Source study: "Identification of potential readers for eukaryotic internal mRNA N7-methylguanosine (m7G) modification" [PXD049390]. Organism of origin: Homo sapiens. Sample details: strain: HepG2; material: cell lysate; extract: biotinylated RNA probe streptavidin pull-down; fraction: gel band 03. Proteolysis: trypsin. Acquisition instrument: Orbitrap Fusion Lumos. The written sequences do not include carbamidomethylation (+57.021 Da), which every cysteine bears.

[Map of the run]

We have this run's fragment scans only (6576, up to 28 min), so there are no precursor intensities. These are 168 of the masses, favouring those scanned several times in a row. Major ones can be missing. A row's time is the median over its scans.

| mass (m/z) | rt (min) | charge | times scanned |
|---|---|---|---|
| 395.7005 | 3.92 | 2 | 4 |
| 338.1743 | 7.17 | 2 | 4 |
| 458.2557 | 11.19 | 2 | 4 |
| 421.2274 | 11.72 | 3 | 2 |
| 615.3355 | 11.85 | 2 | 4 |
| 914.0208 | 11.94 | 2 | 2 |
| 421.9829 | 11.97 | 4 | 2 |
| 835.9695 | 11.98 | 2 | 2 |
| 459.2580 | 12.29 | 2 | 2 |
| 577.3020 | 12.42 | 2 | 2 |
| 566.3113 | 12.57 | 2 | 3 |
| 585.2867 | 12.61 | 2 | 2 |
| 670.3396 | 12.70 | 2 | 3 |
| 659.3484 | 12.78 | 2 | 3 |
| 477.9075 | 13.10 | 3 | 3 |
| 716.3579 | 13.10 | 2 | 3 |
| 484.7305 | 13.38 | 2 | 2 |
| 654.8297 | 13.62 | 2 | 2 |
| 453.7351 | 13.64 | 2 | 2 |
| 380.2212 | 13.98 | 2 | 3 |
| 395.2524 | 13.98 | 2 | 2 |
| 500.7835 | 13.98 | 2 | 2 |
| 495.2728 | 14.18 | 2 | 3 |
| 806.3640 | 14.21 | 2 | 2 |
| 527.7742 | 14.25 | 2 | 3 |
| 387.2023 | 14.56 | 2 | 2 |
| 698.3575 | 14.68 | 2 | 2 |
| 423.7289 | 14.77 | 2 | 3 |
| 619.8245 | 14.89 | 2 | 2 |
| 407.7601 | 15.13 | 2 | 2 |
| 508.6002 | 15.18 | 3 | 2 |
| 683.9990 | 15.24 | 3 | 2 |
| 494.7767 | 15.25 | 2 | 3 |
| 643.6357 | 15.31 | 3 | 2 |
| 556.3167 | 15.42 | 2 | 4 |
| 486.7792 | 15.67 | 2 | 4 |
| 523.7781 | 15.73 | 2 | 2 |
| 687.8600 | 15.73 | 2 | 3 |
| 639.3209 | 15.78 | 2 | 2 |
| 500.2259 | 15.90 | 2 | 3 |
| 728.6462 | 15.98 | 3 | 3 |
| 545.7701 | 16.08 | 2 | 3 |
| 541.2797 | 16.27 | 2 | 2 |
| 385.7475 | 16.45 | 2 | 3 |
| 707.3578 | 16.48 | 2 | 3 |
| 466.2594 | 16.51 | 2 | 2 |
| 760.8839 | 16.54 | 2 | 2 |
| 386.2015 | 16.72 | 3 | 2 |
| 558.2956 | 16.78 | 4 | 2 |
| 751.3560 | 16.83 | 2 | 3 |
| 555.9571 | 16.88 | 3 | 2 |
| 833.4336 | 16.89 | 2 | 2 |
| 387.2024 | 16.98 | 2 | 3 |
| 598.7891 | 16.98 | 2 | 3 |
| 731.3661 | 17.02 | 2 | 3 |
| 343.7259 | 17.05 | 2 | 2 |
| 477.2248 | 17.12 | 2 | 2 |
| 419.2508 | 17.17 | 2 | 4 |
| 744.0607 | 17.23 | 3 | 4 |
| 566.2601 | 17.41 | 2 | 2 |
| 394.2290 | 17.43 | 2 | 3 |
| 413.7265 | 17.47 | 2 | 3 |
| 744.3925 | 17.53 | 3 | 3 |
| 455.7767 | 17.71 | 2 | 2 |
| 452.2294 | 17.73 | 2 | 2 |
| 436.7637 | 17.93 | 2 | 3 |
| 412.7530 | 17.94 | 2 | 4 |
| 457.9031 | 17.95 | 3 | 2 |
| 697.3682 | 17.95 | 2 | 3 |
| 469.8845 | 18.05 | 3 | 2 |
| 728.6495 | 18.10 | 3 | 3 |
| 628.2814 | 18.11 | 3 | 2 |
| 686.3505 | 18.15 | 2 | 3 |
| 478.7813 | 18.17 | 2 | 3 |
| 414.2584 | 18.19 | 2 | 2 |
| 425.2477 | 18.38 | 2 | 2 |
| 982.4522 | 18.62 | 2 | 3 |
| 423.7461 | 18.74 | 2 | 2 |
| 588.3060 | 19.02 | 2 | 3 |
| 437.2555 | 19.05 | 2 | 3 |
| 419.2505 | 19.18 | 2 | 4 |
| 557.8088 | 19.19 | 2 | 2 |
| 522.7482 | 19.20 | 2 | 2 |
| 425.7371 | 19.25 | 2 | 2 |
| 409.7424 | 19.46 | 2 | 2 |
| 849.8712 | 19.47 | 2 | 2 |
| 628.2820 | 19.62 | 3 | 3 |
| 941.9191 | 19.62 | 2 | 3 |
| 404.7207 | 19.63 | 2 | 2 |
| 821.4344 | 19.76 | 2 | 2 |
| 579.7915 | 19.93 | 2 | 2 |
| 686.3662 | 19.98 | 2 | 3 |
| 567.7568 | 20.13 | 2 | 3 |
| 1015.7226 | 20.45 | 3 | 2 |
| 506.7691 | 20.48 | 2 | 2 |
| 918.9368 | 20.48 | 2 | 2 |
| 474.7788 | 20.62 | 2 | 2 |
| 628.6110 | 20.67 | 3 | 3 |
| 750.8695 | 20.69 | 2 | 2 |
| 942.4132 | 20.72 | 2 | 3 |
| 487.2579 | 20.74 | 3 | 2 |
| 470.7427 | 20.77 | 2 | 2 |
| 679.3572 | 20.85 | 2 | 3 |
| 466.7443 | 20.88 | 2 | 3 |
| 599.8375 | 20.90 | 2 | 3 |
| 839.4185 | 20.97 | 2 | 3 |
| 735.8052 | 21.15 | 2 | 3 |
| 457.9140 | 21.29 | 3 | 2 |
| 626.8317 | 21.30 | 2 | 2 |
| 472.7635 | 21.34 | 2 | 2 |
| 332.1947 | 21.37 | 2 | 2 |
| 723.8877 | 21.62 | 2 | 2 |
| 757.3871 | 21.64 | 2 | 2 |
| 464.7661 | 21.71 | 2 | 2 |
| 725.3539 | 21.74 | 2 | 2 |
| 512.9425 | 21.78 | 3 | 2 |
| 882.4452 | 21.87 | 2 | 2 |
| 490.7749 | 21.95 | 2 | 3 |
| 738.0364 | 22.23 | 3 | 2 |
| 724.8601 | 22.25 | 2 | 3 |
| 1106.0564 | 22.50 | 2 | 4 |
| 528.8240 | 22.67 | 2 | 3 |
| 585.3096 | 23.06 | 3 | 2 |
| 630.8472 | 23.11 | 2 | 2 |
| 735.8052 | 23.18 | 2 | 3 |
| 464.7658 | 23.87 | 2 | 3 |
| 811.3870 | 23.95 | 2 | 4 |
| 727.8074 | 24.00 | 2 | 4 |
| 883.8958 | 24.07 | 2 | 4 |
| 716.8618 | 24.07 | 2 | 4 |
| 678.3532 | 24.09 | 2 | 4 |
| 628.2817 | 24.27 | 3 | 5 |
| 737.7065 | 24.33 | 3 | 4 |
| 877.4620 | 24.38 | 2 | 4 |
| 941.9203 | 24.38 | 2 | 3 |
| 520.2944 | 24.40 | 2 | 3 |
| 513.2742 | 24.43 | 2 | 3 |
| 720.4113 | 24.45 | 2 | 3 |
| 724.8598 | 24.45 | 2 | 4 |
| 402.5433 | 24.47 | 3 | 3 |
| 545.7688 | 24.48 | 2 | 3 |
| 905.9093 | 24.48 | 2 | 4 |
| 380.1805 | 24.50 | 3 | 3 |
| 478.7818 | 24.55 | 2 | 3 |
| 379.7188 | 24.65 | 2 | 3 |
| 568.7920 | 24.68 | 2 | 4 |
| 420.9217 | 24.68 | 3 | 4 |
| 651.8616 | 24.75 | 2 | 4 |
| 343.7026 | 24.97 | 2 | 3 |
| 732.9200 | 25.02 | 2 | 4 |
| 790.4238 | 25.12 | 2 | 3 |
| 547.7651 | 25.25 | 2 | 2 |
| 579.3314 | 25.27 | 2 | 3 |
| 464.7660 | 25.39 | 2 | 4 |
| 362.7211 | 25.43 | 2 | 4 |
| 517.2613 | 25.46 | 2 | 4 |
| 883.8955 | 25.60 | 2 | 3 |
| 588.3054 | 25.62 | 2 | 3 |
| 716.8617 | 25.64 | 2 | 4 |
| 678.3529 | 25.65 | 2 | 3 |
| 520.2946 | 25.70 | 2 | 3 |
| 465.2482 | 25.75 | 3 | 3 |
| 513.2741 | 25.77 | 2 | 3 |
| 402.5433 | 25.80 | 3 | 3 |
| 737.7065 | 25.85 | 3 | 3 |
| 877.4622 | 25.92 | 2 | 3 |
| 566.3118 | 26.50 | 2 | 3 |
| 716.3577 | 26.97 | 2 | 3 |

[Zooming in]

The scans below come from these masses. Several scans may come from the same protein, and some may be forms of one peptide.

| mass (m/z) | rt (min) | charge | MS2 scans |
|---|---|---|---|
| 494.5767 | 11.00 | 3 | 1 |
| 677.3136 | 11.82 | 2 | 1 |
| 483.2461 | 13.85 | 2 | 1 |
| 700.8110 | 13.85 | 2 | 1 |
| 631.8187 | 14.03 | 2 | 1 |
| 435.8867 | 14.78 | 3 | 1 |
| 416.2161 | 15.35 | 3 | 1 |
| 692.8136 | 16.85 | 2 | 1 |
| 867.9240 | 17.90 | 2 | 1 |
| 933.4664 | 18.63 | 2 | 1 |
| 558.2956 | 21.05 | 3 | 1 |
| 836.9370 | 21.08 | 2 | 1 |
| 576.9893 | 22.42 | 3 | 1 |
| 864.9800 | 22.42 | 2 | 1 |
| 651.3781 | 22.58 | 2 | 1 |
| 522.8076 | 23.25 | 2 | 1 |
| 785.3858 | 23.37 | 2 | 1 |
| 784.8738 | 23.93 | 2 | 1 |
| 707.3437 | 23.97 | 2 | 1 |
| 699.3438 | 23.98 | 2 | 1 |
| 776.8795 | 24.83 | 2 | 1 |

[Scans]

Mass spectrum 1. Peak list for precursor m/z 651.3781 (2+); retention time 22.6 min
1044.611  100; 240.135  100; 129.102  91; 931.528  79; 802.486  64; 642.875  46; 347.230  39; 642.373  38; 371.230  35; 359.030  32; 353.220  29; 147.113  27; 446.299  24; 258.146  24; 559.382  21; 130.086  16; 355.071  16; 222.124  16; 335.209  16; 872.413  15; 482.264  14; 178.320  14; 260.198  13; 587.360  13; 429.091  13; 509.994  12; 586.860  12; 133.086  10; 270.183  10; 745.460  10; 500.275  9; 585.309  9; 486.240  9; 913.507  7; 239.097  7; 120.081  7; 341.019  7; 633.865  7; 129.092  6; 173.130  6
Likeliest peptide: EKLEGWLVSIK
Certainty: high, 99%
Identified fragments:
y1	147.113
y2	260.198
y3	347.230
y4	446.299
y5	559.382
y6	745.460
y7	802.486
y8	931.528
y9	1044.611
y10²⁺	586.860
b2	258.146
b3	371.230
b4	500.275
y1-H2O	129.102
y1-NH3	130.086
y8-H2O	913.507
b2-H2O	240.135
b3-H2O	353.220
b4-H2O	482.264
precursor-H2O²⁺	642.373
precursor-NH3²⁺	642.875
int LEGW	486.240
y10²⁺ M+1	587.360

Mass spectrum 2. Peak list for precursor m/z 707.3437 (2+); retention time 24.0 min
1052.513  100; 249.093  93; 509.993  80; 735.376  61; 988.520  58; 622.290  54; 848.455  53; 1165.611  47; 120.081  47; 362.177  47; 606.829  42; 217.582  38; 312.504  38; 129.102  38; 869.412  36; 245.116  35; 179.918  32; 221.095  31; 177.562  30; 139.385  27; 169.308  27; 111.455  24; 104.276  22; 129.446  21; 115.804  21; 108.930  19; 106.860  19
Likeliest peptide: M[+15.9949]TIGM[+15.9949]LIESMAGK
Certainty: fairly high, 90%
Identified fragments:
y6	622.290
y7	735.376
y8	848.455
y10	1052.513
y11	1165.611
b2	249.093
b3	362.177
y1-H2O	129.102
y10-CH4SO	988.520
a2	221.095

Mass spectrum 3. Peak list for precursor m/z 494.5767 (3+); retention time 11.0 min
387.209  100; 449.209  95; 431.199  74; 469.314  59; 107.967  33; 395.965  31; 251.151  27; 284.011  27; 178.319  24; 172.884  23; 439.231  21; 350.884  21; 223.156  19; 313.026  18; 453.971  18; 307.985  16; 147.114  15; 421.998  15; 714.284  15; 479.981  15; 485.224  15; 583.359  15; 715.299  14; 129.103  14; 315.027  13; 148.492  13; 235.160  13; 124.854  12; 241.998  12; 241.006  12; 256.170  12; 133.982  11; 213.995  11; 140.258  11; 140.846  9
Likeliest peptide: HLSTCDGQNPPKK
Certainty: high, 99%
Identified fragments:
y1	147.114
y4	469.314
y4²⁺	235.160
y5	583.359
b2	251.151
b4	439.231
b6	714.284
y1-H2O	129.103
a2	223.156

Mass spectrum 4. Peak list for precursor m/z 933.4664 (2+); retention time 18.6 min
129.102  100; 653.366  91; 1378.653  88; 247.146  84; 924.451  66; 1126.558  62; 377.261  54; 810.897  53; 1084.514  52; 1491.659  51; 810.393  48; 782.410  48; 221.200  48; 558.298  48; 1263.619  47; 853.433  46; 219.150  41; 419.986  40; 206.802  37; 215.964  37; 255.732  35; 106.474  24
Likeliest peptide: VFLQDHCLAEGYGTKK
Certainty: fairly high, 90%
Identified fragments:
y6	653.366
y7	782.410
y8	853.433
y10	1126.558
y11	1263.619
y12	1378.653
y14²⁺	810.393
b2	247.146
b9	1084.514
y1-H2O	129.102
a2	219.150
precursor-H2O²⁺	924.451
y14²⁺ M+1	810.897

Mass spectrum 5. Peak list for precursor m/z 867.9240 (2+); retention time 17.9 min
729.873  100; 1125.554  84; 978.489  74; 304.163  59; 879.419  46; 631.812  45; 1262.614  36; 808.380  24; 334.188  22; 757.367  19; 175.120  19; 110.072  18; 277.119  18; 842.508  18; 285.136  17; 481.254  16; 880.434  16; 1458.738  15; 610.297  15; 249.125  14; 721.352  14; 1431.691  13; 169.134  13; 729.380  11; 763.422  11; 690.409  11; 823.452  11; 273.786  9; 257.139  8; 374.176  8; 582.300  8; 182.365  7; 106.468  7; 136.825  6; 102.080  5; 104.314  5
Likeliest peptide: FEPVHFVASSSKDER
Certainty: high, 99%
Identified fragments:
y1	175.120
y2	304.163
y6	721.352
y7	808.380
y8	879.419
y9	978.489
y10	1125.554
y11	1262.614
y11²⁺	631.812
y13	1458.738
y13²⁺	729.873
b2	277.119
b3	374.176
b5	610.297
b6	757.367
b13	1431.691
a2	249.125
int HF-CO	257.139
int HF	285.136
int PVH	334.188
int PVHF	481.254
imm H	110.072

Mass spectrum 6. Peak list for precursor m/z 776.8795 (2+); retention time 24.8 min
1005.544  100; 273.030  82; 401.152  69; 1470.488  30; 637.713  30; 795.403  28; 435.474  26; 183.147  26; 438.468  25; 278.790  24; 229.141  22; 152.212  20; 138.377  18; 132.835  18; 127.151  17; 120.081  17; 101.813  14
Likeliest peptide: [-17.0265]-QTMGFPLLTYQDR
Certainty: fairly high, 90%
Identified fragments:
y6	795.403
y8	1005.544
b4	401.152
imm F	120.081

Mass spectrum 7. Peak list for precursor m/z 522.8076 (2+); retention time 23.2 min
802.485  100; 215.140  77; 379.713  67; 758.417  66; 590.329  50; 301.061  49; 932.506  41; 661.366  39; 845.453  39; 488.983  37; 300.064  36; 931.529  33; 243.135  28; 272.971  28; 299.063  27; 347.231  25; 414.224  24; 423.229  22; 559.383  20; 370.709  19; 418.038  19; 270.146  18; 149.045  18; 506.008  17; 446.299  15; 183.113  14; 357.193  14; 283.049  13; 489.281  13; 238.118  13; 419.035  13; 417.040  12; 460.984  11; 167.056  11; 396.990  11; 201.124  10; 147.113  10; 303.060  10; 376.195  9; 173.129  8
Compared with scan 1, the neutral mass is about 257.14 Da lighter. Recurring here: that scan's y1, y3, y4, y5, y7 and y8. Moved by the same mass: that scan's b4 to 243.135 (b2 here).
Likeliest peptide: LEGWLVSIK
Certainty: high, 99%
Identified fragments:
y1	147.113
y3	347.231
y4	446.299
y5	559.383
y7	802.485
y8	931.529
b2	243.135
a2	215.140
int GWL	357.193
Further peaks fit a co-eluting peptide: LSSPATLNSR, 2+, precursor 523.28. Ions: b2 201.124, y3 376.195, y4 489.281, y5 590.329, y6 661.366, y7 758.417, y8 845.453

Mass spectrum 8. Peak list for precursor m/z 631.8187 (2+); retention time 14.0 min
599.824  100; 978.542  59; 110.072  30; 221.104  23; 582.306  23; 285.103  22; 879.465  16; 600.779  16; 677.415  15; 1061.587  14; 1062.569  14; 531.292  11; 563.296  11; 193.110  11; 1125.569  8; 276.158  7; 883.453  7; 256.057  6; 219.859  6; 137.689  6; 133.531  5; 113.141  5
Likeliest peptide: HM[+15.9949]VSDKFQVR
Certainty: fairly high, 90%
Identified fragments:
y5	677.415
y7	879.465
y8	978.542
y9	1125.569
y9²⁺	563.296
b2	285.103
y9-CH4SO²⁺	531.292
b2-CH4SO	221.104
precursor-CH4SO²⁺	599.824
imm H	110.072

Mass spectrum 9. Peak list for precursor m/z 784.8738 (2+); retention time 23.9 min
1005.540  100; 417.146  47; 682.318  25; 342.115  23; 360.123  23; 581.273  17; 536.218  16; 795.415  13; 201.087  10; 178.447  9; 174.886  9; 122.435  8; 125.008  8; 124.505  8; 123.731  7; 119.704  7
Likeliest peptide: [-17.0265]-QTM[+15.9949]GFPLLTYQDR
Certainty: high, 99%
Identified fragments:
y4	581.273
y5	682.318
y8	1005.540
b3	360.123
b4	417.146
b3-H2O	342.115

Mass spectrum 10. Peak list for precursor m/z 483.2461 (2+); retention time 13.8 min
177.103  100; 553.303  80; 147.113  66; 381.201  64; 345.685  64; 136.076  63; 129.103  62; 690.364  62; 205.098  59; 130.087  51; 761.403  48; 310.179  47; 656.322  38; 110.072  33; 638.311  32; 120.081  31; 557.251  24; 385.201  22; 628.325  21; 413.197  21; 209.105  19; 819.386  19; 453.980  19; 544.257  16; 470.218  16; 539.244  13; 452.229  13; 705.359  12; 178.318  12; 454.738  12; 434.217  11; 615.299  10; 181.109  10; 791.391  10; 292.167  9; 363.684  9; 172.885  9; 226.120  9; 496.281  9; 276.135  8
Likeliest peptide: GFAHGSVYK
Certainty: high, 99%
Identified fragments:
y1	147.113
y2	310.179
y4	496.281
y5	553.303
y6	690.364
y6²⁺	345.685
y7	761.403
y7²⁺	381.201
y8²⁺	454.738
b2	205.098
b3	276.135
b4	413.197
b5	470.218
b6	557.251
b7	656.322
b8	819.386
y1-H2O	129.103
y1-NH3	130.087
y2-H2O	292.167
b6-H2O	539.244
b7-H2O	638.311
a2	177.103
a4	385.201
a7	628.325
a8	791.391
int AH-CO	181.109
int AH	209.105
imm H	110.072
imm F	120.081
imm Y	136.076

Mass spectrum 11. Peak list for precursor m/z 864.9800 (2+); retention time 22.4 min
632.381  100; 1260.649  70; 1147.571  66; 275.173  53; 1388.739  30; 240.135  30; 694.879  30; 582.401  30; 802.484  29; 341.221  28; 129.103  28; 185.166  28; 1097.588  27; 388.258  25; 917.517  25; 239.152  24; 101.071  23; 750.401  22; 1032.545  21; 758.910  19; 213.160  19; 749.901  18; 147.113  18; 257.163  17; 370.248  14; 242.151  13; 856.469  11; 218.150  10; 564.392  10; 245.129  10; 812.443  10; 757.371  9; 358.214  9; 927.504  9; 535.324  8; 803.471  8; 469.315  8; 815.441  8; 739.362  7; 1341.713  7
Likeliest peptide: VLQKLDDDGLPFIGAK
Certainty: high, 99%
Identified fragments:
y1	147.113
y2	218.150
y3	275.173
y4	388.258
y5	535.324
y6	632.381
y8	802.484
y9	917.517
y10	1032.545
y11	1147.571
y12	1260.649
y13	1388.739
y13²⁺	694.879
y14²⁺	758.910
y15²⁺	815.441
b2	213.160
b3	341.221
b4	469.315
b5	582.401
b10	1097.588
b12	1341.713
y1-H2O	129.103
y3-H2O	257.163
y4-H2O	370.248
y14-H2O²⁺	749.901
y14-NH3²⁺	750.401
b5-H2O	564.392
a2	185.166
precursor-NH3²⁺	856.469
int LQ	242.151
int PF	245.129
int LPF	358.214
imm Q	101.071

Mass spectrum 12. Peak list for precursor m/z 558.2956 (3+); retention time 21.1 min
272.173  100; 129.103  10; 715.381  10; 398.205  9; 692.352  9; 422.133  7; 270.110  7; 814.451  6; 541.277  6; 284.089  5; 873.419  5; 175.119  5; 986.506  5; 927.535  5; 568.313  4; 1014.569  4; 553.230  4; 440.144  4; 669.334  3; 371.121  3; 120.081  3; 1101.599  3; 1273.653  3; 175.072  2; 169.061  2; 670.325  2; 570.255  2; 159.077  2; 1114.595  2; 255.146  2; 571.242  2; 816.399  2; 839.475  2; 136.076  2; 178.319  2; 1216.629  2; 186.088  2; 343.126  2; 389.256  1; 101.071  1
Likeliest peptide: QGDSSLVFGIKPGDPR
Certainty: fairly high, 90%
Identified fragments:
y1	175.119
y2	272.173
y5	541.277
y8	839.475
b2	186.088
y2-NH3	255.146
b2-NH3	169.061
b3-NH3	284.089
b4-NH3	371.121
b6-H2O	570.255
b6-NH3	571.242
b8-H2O	816.399
b9-H2O	873.419
b10-H2O	986.506
b11-H2O	1114.595
b14-H2O²⁺	692.352
a1	101.071
int SS	175.072
int PGD	270.110
int KPGD	398.205
imm F	120.081

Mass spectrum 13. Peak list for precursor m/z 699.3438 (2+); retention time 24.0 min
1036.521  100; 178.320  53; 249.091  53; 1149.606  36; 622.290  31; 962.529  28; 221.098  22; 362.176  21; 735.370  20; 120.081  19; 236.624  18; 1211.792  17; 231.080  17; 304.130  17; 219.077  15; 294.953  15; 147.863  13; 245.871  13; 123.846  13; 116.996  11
Compared with scan 2, the neutral mass is about 16.00 Da lighter. Shared peaks include that scan's b2, b3, y6 and y7. Shifted by that mass: scan 2's y10 to 1036.521, y11 to 1149.606.
Likeliest peptide: M[+15.9949]TIGMLIESMAGK
Certainty: fairly high, 90%
Identified fragments:
y6	622.290
y7	735.370
y10	1036.521
y11	1149.606
b2	249.091
b3	362.176
b2-H2O	231.080
a2	221.098

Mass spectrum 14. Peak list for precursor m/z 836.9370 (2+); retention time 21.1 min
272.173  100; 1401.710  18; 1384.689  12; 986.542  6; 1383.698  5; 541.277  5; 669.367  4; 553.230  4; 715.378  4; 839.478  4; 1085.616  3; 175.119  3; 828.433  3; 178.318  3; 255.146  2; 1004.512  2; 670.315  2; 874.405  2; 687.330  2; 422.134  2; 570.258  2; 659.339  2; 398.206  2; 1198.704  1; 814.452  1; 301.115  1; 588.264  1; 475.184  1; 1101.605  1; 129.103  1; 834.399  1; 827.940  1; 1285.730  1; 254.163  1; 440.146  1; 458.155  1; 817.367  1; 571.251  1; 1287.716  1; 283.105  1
The same neutral mass as scan 12, in a different charge state and at about the same time. Shared peaks include that scan's y1, y2, y5 and y8.
Likeliest peptide: QGDSSLVFGIKPGDPR
Certainty: high, 99%
Identified fragments:
y1	175.119
y2	272.173
y5	541.277
y6	669.367
y8	839.478
y9	986.542
y10	1085.616
y11	1198.704
y12	1285.730
b3	301.115
b5	475.184
b6	588.264
b7	687.330
b8	834.399
b10	1004.512
b14	1401.710
y2-H2O	254.163
y2-NH3	255.146
b3-H2O	283.105
b5-NH3	458.155
b6-H2O	570.258
b7-NH3	670.315
b8-NH3	817.367
b9-NH3	874.405
b14-H2O	1383.698
b14-NH3	1384.689
a7	659.339
precursor-H2O²⁺	827.940
precursor-NH3²⁺	828.433
int KPGD	398.206

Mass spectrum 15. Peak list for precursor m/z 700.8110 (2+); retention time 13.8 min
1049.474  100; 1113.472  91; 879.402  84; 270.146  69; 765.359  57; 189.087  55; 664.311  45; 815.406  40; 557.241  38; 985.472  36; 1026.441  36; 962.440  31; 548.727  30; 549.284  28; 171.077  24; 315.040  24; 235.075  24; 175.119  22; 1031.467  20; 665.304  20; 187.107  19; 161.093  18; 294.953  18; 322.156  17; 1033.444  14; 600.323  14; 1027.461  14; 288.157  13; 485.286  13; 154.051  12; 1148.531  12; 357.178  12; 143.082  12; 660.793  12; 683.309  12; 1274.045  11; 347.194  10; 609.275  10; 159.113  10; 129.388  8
Likeliest peptide: TSVSM[+15.9949]NTDNLM[+15.9949]R
Certainty: high, 99%
Identified fragments:
y1	175.119
y2	322.156
y4	549.284
y5	664.311
y6	765.359
y7	879.402
y8	1026.441
y9	1113.472
y9²⁺	557.241
b2	189.087
b3	288.157
y4-CH4SO	485.286
y7-CH4SO	815.406
y8-CH4SO	962.440
y9-CH4SO	1049.474
y9-NH3²⁺	548.727
b2-H2O	171.077
b3-H2O	270.146
b4-H2O	357.178
a2	161.093
int SV-CO	159.113
int SV	187.107
int SM[+15.9949]	235.075

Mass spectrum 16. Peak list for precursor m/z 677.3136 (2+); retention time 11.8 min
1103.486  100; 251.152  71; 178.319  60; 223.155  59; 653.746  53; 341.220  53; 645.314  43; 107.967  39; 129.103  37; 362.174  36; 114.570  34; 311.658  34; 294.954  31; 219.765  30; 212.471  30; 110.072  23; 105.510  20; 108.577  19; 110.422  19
Likeliest peptide: HLSTCDGQNPPK
Certainty: low, 60%
Identified fragments:
y3	341.220
y10	1103.486
b2	251.152
y1-H2O	129.103
a2	223.155
imm H	110.072

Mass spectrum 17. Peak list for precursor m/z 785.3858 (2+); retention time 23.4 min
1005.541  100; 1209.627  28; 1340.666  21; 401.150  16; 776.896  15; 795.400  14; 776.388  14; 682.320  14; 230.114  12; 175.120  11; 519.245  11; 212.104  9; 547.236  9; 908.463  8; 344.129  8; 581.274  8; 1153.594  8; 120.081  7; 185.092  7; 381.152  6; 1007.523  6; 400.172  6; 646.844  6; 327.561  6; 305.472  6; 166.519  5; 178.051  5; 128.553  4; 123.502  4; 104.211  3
Compared with scan 9, this peptide measures about 1.02 Da heavier. The peaks in common include scan 9's y4, y5 and y8.
Likeliest peptide: QTMGFPLLTYQDR
Certainty: fairly high, 90%
Identified fragments:
y1	175.120
y4	581.274
y5	682.320
y6	795.400
y8	1005.541
y10	1209.627
y11	1340.666
b2	230.114
b2-H2O	212.104
b3-NH3	344.129
b4-H2O	400.172
b4-NH3	401.150
b5-H2O	547.236
precursor-H2O²⁺	776.388
imm F	120.081
precursor-H2O²⁺ M+1	776.896

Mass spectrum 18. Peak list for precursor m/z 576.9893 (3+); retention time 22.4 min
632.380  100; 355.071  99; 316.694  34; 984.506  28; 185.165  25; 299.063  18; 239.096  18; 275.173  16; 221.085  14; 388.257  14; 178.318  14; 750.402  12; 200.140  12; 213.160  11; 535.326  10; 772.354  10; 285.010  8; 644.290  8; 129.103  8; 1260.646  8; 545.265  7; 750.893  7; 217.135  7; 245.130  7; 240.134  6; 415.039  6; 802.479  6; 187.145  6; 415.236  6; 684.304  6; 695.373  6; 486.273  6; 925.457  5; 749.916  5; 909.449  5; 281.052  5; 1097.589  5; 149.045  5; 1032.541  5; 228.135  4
Same neutral mass as scan 11, in a different charge state and at about the same time. The peaks in common include that scan's b10, y3, y4, y5, y6, y8, y10 and y12.
Likeliest peptide: VLQKLDDDGLPFIGAK
Certainty: high, 99%
Identified fragments:
y3	275.173
y4	388.257
y5	535.326
y6	632.380
y6²⁺	316.694
y8	802.479
y10	1032.541
y12	1260.646
b2	213.160
b9	984.506
b10	1097.589
y1-H2O	129.103
y2-H2O	200.140
a2	185.165
int PF-CO	217.135
int PF	245.130
int GLPF	415.236
int PFIGA	486.273

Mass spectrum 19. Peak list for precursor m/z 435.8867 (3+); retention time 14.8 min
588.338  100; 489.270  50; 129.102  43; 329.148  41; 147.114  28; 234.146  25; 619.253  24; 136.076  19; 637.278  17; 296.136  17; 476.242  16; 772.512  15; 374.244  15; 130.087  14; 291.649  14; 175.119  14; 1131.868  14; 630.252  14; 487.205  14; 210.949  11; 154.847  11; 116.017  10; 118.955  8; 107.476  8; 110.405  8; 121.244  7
Likeliest peptide: SKENCVVDNIK
Certainty: high, 99%
Identified fragments:
y1	147.114
y3	374.244
y4	489.270
y5	588.338
b5	619.253
y1-H2O	129.102
y1-NH3	130.087
int VDN	329.148

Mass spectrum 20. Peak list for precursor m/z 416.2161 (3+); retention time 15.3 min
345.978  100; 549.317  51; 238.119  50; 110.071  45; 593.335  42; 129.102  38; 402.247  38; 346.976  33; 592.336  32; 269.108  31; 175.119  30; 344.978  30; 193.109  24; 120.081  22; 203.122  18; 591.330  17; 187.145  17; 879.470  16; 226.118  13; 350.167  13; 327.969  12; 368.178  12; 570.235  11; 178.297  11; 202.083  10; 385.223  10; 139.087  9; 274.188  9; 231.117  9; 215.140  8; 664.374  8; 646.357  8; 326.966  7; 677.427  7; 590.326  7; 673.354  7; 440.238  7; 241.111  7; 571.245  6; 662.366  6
Likeliest peptide: HMVSDKFQVR
Certainty: high, 99%
Identified fragments:
y1	175.119
y2	274.188
y3	402.247
y4	549.317
y7	879.470
y7²⁺	440.238
b2	269.108
b3	368.178
b5	570.235
y3-NH3	385.223
b3-H2O	350.167
a2	241.111
imm H	110.071
imm F	120.081

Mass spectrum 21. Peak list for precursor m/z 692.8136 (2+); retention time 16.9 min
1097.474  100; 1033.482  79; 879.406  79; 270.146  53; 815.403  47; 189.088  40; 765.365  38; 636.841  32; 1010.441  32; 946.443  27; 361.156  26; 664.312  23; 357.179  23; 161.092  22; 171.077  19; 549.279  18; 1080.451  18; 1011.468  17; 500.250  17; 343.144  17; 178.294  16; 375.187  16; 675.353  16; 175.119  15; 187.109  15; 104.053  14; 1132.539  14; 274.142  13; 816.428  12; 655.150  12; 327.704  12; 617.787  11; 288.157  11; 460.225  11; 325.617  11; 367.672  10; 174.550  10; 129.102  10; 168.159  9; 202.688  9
Against scan 15, the neutral mass is about 15.99 Da lighter. The peaks in common include scan 15's b2, b3, y1, y4, y5, y6 and y7. Shifted by that mass: that scan's y8 to 1010.441, y9 to 1097.474.
Likeliest peptide: TSVSMNTDNLM[+15.9949]R
Certainty: high, 99%
Identified fragments:
y1	175.119
y4	549.279
y5	664.312
y6	765.365
y7	879.406
y8	1010.441
y9	1097.474
b2	189.088
b3	288.157
b4	375.187
y7-CH4SO	815.403
y8-CH4SO	946.443
y9-CH4SO	1033.482
y9-NH3	1080.451
y10-CH4SO	1132.539
b2-H2O	171.077
b3-H2O	270.146
b4-H2O	357.179
a2	161.092
int SV	187.109
int SVS	274.142
imm M	104.053

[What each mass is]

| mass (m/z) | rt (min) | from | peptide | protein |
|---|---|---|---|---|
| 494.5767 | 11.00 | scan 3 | HLSTCDGQNPPKK | NKRF |
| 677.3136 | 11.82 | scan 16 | HLSTCDGQNPPK (uncertain) | NKRF, if the peptide is right |
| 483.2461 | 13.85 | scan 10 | GFAHGSVYK | POLR1B |
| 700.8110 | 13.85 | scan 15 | TSVSM[+15.9949]NTDNLM[+15.9949]R | POLR1B |
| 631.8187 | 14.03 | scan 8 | HM[+15.9949]VSDKFQVR | POLR1B |
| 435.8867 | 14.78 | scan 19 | SKENCVVDNIK | POLR1B |
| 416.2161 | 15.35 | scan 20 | HMVSDKFQVR | POLR1B |
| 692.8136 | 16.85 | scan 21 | TSVSMNTDNLM[+15.9949]R | POLR1B |
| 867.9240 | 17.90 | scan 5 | FEPVHFVASSSKDER | NKRF |
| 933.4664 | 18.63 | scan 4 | VFLQDHCLAEGYGTKK | NKRF |
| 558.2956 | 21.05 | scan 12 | QGDSSLVFGIKPGDPR | POLR1B |
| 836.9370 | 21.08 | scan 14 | QGDSSLVFGIKPGDPR | POLR1B |
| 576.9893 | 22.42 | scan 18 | VLQKLDDDGLPFIGAK | POLR1B |
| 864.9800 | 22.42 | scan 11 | VLQKLDDDGLPFIGAK | POLR1B |
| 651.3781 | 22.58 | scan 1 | EKLEGWLVSIK | POLR1B |
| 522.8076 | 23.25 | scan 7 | LEGWLVSIK | POLR1B |
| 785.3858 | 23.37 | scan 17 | QTMGFPLLTYQDR | POLR1B |
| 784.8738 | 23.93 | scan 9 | [-17.0265]-QTM[+15.9949]GFPLLTYQDR | POLR1B |
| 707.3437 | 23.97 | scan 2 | M[+15.9949]TIGM[+15.9949]LIESMAGK | POLR1B |
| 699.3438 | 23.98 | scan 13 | M[+15.9949]TIGMLIESMAGK | POLR1B |
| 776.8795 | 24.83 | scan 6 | [-17.0265]-QTMGFPLLTYQDR | POLR1B |

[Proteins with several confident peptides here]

- Scans 1, 2, 6, 7, 8, 9, 10, 11, 12, 13, 14, 15, 17, 18, 19, 20 and 21: 10 peptides of DNA-directed RNA polymerase I subunit RPA2 (POLR1B, Q9H9Y6). These scans cover residues 387-397, 407-418, 694-706, 767-775, 787-818, 843-853, 924-936 and 1004-1013 of its 1135 residues.
- Scans 3, 4 and 5: 3 peptides of NF-kappa-B-repressing factor (NKRF, O15226). These scans cover residues 33-45, 57-71 and 380-395 of its 690 residues. Scan 16 may belong here too.